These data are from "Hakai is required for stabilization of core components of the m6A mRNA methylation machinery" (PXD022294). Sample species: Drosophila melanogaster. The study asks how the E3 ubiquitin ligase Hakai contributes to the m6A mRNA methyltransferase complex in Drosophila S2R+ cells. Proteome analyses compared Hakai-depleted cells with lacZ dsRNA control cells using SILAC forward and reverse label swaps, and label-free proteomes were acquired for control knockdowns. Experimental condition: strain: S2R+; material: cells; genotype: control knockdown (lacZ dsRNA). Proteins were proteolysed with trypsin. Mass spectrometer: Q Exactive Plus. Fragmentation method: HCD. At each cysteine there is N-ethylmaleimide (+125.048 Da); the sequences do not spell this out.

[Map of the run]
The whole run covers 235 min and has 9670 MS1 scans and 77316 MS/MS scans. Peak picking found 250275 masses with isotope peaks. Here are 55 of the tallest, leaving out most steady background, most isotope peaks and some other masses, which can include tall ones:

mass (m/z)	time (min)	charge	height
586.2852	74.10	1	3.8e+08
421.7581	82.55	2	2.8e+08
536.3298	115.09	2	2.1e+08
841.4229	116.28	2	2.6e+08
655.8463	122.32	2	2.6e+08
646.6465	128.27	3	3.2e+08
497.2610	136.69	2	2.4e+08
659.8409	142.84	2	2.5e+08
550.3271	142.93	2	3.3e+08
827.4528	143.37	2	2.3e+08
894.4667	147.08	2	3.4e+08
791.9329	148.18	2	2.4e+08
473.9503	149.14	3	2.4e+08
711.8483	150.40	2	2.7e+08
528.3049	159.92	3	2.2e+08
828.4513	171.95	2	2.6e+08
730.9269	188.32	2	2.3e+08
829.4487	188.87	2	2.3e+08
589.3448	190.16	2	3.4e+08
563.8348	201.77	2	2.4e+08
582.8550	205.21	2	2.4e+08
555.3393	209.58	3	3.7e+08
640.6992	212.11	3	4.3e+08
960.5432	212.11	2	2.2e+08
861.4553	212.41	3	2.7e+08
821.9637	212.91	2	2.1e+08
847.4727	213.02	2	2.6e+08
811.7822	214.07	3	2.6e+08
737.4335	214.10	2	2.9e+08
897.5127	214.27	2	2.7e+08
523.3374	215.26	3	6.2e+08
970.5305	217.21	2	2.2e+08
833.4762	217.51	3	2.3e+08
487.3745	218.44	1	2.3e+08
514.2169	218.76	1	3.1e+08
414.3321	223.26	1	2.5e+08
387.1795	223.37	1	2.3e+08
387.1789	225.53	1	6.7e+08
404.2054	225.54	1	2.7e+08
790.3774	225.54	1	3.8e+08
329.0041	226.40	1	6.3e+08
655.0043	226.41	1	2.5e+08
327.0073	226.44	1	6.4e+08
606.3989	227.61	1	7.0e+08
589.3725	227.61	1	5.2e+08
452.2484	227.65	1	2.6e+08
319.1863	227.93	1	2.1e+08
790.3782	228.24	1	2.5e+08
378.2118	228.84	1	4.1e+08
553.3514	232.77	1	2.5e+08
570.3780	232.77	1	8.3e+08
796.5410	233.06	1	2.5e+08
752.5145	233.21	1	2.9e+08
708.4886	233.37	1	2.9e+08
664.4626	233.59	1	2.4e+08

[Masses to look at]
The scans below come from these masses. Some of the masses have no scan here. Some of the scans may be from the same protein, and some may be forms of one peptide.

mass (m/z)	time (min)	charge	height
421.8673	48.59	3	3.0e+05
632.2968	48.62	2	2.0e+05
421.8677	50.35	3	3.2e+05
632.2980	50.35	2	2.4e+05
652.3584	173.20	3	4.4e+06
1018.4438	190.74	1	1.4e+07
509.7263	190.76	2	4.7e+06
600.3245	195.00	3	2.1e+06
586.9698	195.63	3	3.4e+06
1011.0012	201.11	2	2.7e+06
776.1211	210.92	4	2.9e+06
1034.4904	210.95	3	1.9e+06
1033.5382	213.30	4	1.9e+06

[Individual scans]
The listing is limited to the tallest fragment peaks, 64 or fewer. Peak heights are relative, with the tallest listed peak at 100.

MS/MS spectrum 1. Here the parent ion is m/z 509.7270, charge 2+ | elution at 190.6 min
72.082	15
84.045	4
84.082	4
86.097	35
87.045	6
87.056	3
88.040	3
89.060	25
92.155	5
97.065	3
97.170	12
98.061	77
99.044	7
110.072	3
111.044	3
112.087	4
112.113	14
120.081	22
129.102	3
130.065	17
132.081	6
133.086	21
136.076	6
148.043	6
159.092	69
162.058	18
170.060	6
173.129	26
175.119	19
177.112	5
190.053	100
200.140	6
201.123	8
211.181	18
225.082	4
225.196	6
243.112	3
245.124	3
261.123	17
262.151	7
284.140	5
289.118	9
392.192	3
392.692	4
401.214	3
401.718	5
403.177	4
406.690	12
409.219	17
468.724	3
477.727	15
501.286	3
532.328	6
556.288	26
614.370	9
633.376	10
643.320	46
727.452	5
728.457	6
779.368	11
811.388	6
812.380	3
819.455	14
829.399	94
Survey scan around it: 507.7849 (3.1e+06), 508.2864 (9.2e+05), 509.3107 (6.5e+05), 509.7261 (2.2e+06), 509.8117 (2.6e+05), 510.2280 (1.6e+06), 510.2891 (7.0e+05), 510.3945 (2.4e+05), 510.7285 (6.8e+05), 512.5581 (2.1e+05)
Suggested sequence: (+42.01)-M(+15.99)WSFFSR
Reliability: 99%
Labelled peaks:
ion	m/z
immonium R-NH3	112.087
immonium F	120.081
immonium W	159.092
a1	162.058
y1	175.119
b1	190.053
y2-NH3	245.124
y2	262.151
y3-NH3	392.192
y6-NH3^2	406.690
y3	409.219
precursor-CH4SO^2	477.727
y4	556.288
y5	643.320
y6-H2O	811.388
y6-NH3	812.380
y6	829.399

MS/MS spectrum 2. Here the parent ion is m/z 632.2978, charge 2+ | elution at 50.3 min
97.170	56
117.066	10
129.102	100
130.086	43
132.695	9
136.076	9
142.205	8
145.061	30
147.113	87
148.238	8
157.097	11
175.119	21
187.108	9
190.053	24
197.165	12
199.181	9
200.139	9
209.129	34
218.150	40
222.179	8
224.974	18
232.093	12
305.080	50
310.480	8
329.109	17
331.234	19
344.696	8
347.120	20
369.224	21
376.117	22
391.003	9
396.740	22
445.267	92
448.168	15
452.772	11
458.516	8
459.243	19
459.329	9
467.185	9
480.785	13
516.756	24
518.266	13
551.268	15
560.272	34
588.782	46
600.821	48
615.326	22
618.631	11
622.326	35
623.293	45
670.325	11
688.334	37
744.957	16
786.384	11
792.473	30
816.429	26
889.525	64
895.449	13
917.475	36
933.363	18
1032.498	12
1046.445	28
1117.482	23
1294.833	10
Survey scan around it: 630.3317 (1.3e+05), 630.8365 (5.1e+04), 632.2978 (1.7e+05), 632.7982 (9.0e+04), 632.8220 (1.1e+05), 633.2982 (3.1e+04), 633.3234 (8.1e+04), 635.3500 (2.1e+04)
Suggested sequence: SGSDTKCELAK
Reliability: 99%
Labelled peaks:
ion	m/z
a2	117.066
y1-H2O	129.102
y1-NH3	130.086
b2	145.061
y1	147.113
y2-H2O	200.139
y2	218.150
b3	232.093
b4-H2O	329.109
y3	331.234
b4	347.120
b5	448.168
y7^2	459.243
b8^2	467.185
y8^2	516.756
y9-H2O^2	551.268
y9^2	560.272
y10^2	588.782
precursor-H2O^2	623.293
y5-H2O	670.325
y5	688.334
y6	816.429
y7	917.475
b8	933.363
y8	1032.498
b9	1046.445
b10	1117.482

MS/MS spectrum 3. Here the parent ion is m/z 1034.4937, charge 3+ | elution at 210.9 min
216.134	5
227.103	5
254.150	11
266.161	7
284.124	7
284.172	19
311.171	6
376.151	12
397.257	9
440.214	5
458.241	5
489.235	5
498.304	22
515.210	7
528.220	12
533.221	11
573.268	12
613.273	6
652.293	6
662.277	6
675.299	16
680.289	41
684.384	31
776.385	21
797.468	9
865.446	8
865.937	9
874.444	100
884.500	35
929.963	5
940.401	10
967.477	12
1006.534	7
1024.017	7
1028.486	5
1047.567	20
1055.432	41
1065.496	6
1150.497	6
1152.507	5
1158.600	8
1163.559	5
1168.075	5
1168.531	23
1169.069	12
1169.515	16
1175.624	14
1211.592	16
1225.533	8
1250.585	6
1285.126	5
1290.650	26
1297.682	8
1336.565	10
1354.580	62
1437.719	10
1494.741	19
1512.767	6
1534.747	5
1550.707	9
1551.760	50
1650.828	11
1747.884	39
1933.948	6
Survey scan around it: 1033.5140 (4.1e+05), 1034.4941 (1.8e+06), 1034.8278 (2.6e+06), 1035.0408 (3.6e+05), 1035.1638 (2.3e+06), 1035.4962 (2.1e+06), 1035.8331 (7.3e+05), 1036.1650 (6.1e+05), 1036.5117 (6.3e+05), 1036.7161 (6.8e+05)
Suggested sequence: DSSKDFPYDIGEPVGGFDQYSIWTLHK
Reliability: 99%
Labelled peaks:
ion	m/z
internal-SK	216.134
internal-EP	227.103
internal-PVG	254.150
y2-H2O	266.161
internal-GEP	284.124
y2	284.172
internal-PVGG	311.171
internal-PYD	376.151
y3	397.257
internal-PVGGF	458.241
internal-PYDI	489.235
y4	498.304
b5-H2O	515.210
b9^2	528.220
b5	533.221
internal-PVGGFD	573.268
b11^2	613.273
a6	652.293
b6-H2O	662.277
internal-PYDIGE	675.299
b6	680.289
y5	684.384
y13^2	776.385
y6	797.468
y15-H2O^2	865.446
y15-NH3^2	865.937
y15^2	874.444
y7	884.500
y16-H2O^2	929.963
b8	940.401
y17^2	967.477
y18^2	1024.017
precursor-H2O^3	1028.486
y8	1047.567
b9	1055.432
b10-H2O	1150.497
y9-NH3	1158.600
y9	1175.624
y21^2	1211.592
b11	1225.533
y22^2	1285.126
y10	1290.650
b12-H2O	1336.565
b12	1354.580
y11	1437.719
y12	1494.741
y13-NH3	1534.747
b14	1550.707
y13	1551.760
y14	1650.828
y15	1747.884
y17	1933.948

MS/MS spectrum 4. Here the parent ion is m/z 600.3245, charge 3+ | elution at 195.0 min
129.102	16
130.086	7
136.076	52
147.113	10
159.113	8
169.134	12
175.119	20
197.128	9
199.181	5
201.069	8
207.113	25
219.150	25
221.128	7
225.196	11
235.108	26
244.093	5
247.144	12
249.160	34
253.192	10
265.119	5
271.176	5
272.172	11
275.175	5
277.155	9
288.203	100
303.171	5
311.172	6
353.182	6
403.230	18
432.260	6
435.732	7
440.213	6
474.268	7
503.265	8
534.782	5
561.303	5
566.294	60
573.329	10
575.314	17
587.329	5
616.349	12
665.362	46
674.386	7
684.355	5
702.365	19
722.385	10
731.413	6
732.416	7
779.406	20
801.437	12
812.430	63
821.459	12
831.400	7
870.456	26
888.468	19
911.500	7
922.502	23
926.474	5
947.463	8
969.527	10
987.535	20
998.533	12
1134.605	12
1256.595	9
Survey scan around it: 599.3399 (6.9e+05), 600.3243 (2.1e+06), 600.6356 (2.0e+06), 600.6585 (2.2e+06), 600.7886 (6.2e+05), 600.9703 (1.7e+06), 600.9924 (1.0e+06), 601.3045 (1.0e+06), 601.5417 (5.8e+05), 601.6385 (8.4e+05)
Suggested sequence: KTTLEEVSVFVYDIR
Reliability: 99%
Labelled peaks:
ion	m/z
immonium Y	136.076
y1	175.119
internal-VF-CO	219.150
internal-VF	247.144
y2-NH3	271.176
y2	288.203
y3	403.230
b8-H2O^2	435.732
y4	566.294
b5	573.329
y5	665.362
b6-H2O	684.355
b6	702.365
b7	801.437
y6	812.430
b8-H2O	870.456
b8	888.468
y7	911.500
b9-H2O	969.527
b9	987.535
y8	998.533
b10	1134.605
Probable co-eluting peptide: LYTFIEWVK (2+, m/z 599.83): y1 147.113, b2 277.155, y3 432.260, y4 561.303, y5 674.386, y6 821.459, y7 922.502

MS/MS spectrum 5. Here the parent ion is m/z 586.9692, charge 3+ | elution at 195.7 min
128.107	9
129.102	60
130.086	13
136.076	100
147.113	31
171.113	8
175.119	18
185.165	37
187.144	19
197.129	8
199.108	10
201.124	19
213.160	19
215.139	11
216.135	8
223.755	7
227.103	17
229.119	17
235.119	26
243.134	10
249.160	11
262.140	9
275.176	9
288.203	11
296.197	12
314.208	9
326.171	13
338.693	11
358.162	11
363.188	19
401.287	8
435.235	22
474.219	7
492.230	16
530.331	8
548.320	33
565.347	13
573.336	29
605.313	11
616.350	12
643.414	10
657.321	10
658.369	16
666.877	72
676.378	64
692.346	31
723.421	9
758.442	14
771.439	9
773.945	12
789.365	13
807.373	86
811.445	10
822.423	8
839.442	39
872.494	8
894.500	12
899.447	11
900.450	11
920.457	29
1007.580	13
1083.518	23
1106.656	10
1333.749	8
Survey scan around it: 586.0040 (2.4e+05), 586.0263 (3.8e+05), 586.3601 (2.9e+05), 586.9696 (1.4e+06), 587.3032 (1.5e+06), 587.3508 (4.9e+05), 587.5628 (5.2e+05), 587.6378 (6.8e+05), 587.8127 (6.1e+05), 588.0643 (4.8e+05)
Suggested sequence: HPSILQYLDSLETDK
Reliability: 99%
Labelled peaks:
ion	m/z
y1-H2O	129.102
y1-NH3	130.086
immonium Y	136.076
y1	147.113
internal-SI	201.124
internal-LE-CO	215.139
internal-LD	229.119
b2	235.119
internal-LE	243.134
y2	262.140
internal-SIL-H2O	296.197
internal-SIL	314.208
b6^2	338.693
y3	363.188
b4	435.235
y4-H2O	474.219
y4	492.230
b5	548.320
y5	605.313
b6-H2O	658.369
b6	676.378
y6	692.346
y7-H2O	789.365
y7	807.373
a7	811.445
b7-NH3	822.423
b7	839.442
y8	920.457
y9	1083.518

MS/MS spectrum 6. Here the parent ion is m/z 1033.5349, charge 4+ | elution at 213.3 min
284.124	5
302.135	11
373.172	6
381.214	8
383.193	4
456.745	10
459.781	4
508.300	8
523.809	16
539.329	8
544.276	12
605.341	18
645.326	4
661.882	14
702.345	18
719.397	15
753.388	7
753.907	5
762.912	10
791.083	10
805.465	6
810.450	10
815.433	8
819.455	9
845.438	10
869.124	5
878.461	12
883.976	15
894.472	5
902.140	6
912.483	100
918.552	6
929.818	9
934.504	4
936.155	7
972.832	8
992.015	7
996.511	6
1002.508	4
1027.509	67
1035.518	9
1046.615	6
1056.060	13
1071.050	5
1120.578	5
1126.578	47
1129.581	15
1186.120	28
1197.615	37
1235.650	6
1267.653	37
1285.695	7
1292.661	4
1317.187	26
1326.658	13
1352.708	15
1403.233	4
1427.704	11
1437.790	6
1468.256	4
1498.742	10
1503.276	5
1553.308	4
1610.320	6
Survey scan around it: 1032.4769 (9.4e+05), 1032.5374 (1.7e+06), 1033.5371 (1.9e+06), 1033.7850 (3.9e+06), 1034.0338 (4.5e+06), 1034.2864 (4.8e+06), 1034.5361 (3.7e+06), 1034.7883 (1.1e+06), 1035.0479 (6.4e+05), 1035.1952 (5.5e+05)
Suggested sequence: TLRHPSILQYLDSLETDKM(+15.99)LYVATEAVDPLGTYFSK
Reliability: 99%
Labelled peaks:
ion	m/z
internal-ATE-H2O	284.124
internal-ATE	302.135
internal-ATEA	373.172
y3	381.214
internal-AVDP	383.193
y8^2	456.745
b8^2	459.781
b4	508.300
b9^2	523.809
y4	544.276
y5	645.326
b11^2	661.882
y6	702.345
b12^2	719.397
b19^3	753.388
b13-H2O^2	753.907
b13^2	762.912
b20^3	791.083
b7	805.465
b14-H2O^2	810.450
y7	815.433
b14^2	819.455
b21^3	845.438
b22^3	878.461
b15^2	883.976
y8-H2O	894.472
b23^3	902.140
y8	912.483
b8	918.552
b16^2	934.504
b17^2	992.015
b26^3	1002.508
y9	1027.509
b9	1046.615
b18^2	1056.060
b19-H2O^2	1120.578
y10	1126.578
b19^2	1129.581
b20^2	1186.120
y11	1197.615
b21^2	1267.653
b22^2	1317.187
y12	1326.658
b23^2	1352.708
b24^2	1403.233
y13	1427.704
b12	1437.790
y14	1498.742
b26^2	1503.276
b28^2	1610.320

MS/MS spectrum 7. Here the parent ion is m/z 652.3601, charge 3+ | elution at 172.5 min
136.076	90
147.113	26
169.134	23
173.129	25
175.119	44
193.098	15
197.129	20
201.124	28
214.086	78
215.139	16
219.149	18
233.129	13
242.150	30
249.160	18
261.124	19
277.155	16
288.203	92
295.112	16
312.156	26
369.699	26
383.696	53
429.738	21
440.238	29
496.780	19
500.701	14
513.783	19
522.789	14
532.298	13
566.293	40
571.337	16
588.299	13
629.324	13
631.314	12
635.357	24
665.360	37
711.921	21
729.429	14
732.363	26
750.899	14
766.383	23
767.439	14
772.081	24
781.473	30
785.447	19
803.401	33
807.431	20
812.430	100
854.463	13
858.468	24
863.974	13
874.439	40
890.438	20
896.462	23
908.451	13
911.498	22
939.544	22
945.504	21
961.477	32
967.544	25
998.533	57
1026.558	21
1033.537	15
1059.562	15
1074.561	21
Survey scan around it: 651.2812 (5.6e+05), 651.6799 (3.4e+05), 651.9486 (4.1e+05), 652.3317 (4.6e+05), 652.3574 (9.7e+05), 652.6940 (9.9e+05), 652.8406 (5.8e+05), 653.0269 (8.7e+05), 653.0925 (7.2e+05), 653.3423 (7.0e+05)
Against scan 4, the neutral mass is about 156.11 Da heavier. Shared peaks include scan 4's y1, y2, y4, y5, y6, y7 and y8. Shifted by that mass: that scan's b5 to 729.429 (b6 here), b6 to 858.468 (b7 here).
Suggested sequence: RKTTLEEVSVFVYDIR
Reliability: 99%
Labelled peaks:
ion	m/z
immonium Y	136.076
y1	175.119
y2	288.203
b7^2	429.738
b9-H2O^2	513.783
b9^2	522.789
y4	566.293
y5	665.360
b6	729.429
y6	812.430
b7	858.468
y7	911.498
y8	998.533
b9-H2O	1026.558

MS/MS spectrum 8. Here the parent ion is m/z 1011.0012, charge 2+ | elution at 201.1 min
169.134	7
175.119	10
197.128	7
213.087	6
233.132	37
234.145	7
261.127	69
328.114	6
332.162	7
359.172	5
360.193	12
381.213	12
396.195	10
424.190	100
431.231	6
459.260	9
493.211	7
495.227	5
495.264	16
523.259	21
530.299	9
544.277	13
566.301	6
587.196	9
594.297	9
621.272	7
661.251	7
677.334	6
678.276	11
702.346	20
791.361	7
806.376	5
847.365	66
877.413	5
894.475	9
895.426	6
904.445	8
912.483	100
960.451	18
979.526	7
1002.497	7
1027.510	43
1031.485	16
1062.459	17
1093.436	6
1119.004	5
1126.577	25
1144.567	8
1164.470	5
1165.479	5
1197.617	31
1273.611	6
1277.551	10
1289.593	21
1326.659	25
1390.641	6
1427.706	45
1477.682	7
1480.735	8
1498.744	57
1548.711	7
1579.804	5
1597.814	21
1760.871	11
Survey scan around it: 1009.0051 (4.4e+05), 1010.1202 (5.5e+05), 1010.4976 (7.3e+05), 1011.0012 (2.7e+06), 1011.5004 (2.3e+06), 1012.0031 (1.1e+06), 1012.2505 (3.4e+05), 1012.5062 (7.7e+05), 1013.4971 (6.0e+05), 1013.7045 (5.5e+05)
Relative to scan 6, this peptide measures about 2110.12 Da lighter. The peaks in common include that scan's y6, y8, y9, y10, y11, y12, y13 and y14.
Suggested sequence: M(+15.99)LYVATEAVDPLGTYFSK
Reliability: 99%
Labelled peaks:
ion	m/z
b2-CH4SO	197.128
internal-DP	213.087
a2	233.132
y2	234.145
b2	261.127
b3-CH4SO	360.193
y3	381.213
a3	396.195
b3	424.190
b4-CH4SO	459.260
a4	495.264
b4	523.259
b5-CH4SO	530.299
y4	544.277
a5	566.301
b5	594.297
b6-H2O	677.334
y6	702.346
b7-H2O	806.376
b8-H2O	877.413
y8-H2O	894.475
b8	895.426
y8	912.483
precursor-NH3^2	1002.497
y9	1027.510
y10	1126.577
y11	1197.617
y12	1326.659
y13	1427.706
y14-H2O	1480.735
y14	1498.744
y15-H2O	1579.804
y15	1597.814
y16	1760.871

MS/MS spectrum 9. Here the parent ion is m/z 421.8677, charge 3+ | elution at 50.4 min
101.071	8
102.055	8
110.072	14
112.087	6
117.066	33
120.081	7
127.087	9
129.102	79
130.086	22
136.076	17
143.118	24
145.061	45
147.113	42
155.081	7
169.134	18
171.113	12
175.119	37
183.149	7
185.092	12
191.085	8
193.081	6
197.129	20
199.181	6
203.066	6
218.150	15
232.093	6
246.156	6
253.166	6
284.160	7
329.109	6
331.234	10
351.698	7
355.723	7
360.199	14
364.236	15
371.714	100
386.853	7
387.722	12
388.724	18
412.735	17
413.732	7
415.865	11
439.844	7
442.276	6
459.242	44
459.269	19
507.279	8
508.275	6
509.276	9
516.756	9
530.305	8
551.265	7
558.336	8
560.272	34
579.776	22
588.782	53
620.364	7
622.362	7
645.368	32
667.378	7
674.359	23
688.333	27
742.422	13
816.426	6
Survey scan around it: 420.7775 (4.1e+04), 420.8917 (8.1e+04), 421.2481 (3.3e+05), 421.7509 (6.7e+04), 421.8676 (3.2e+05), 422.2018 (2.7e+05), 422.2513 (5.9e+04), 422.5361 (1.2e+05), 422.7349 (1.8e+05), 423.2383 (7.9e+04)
The same neutral mass as scan 2, at another charge and at about the same time. Recurring here: that scan's y2, y3, y5, y6, y7^2, y8^2, y9^2 and y10^2.
Suggested sequence: SGSDTKCELAK
Reliability: 99%
Labelled peaks:
ion	m/z
immonium E	102.055
a2	117.066
y1-H2O	129.102
y1-NH3	130.086
b2	145.061
y1	147.113
y2	218.150
b3	232.093
b4-H2O	329.109
y3	331.234
precursor-H2O^3	415.865
y7^2	459.242
y8^2	516.756
y9-H2O^2	551.265
y9^2	560.272
y10-H2O^2	579.776
y10^2	588.782
y5	688.333
y6	816.426

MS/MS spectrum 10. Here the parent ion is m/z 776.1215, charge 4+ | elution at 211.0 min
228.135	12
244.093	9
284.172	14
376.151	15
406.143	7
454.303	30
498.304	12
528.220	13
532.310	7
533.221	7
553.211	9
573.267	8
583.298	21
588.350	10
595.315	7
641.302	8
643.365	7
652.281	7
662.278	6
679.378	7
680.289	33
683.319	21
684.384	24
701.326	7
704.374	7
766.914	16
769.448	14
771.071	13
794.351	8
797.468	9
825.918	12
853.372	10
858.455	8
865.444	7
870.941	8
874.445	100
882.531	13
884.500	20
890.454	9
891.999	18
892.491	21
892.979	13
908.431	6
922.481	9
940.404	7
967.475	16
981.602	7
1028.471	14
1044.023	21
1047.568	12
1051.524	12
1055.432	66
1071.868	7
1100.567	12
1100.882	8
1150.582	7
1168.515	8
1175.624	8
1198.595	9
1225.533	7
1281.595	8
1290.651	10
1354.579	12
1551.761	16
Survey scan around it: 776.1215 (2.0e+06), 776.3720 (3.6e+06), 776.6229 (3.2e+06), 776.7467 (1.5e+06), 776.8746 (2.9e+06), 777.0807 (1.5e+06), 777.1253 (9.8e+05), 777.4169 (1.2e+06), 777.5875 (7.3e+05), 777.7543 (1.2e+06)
Same neutral mass as scan 3, at another charge and at about the same time. Shared peaks include scan 3's y6, y7, y8, y9, y10, y13, y15^2 and y17^2.
Suggested sequence: DSSKDFPYDIGEPVGGFDQYSIWTLHK
Reliability: 99%
Labelled peaks:
ion	m/z
internal-DQ	244.093
y2	284.172
internal-PYD	376.151
y4	498.304
b9^2	528.220
b5	533.221
internal-PVGGFD	573.267
y15^3	583.298
b6-H2O	662.278
b6	680.289
y5	684.384
y6	797.468
y14^2	825.918
y15-H2O^2	865.444
y15^2	874.445
y7	884.500
b8	940.404
y17^2	967.475
y8	1047.568
b9	1055.432
b10	1168.515
y9	1175.624
b11	1225.533
y10	1290.651
b12	1354.579
y13	1551.761

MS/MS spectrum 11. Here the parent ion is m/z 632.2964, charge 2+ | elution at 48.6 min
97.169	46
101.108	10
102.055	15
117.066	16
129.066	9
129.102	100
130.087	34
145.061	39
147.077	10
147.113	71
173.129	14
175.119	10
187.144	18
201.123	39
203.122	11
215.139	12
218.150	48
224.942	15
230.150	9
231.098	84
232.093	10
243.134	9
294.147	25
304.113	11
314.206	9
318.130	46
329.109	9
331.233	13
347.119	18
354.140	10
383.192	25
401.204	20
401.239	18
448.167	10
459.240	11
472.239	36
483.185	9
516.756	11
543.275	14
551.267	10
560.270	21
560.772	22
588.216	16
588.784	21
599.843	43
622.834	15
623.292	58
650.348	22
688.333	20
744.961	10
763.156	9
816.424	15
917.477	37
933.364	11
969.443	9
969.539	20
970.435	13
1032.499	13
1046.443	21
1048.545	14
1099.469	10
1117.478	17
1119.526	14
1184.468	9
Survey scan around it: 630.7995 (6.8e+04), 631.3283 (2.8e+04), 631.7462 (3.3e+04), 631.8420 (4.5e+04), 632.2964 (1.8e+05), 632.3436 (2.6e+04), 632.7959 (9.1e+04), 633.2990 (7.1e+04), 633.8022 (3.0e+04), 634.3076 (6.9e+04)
The same precursor as scan 2, but 2 min earlier. Shared peaks include scan 2's y5, y6, y7, y7^2, y8, y8^2, y9^2 and y10^2.
Suggested sequence: SGSDTKCELAK
Reliability: 99%
Labelled peaks:
ion	m/z
immonium K	101.108
immonium E	102.055
a2	117.066
y1-H2O	129.102
y1-NH3	130.087
b2	145.061
y1	147.113
y2-NH3	201.123
internal-EL-CO	215.139
y2	218.150
internal-TK	230.150
b3	232.093
internal-EL	243.134
internal-SDT	304.113
y3-NH3	314.206
b4-H2O	329.109
y3	331.233
b4	347.119
b5	448.167
y7^2	459.240
y8^2	516.756
y9-H2O^2	551.267
y9^2	560.270
y9^2 iso1	560.772
y10^2	588.784
precursor-H2O^2	623.292
y5	688.333
y6	816.424
y7	917.477
b8	933.364
y8	1032.499
b9	1046.443
b10-H2O	1099.469
b10	1117.478
y9	1119.526

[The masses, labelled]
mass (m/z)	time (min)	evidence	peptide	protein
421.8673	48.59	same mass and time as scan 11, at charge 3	SGSDTKCELAK	yata
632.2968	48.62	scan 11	SGSDTKCELAK	yata
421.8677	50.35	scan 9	SGSDTKCELAK	yata
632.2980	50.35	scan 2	SGSDTKCELAK	yata
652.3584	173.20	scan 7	RKTTLEEVSVFVYDIR	yata
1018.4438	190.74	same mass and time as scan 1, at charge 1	(+42.01)-M(+15.99)WSFFSR	yata
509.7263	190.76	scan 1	(+42.01)-M(+15.99)WSFFSR	yata
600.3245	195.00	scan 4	KTTLEEVSVFVYDIR	yata
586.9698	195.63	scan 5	HPSILQYLDSLETDK	yata
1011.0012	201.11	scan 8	M(+15.99)LYVATEAVDPLGTYFSK	yata
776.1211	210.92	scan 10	DSSKDFPYDIGEPVGGFDQYSIWTLHK	yata
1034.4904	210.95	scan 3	DSSKDFPYDIGEPVGGFDQYSIWTLHK	yata
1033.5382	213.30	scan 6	TLRHPSILQYLDSLETDKM(+15.99)LYVATEAVDPLGTYFSK	yata

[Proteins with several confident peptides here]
- Scans 1, 2, 3, 4, 5, 6, 7, 8, 9, 10 and 11: 8 peptides of N-terminal kinase-like protein (yata, Q9VAH7). These scans cover residues 1-34, 37-63 and 71-106 of its 873 residues.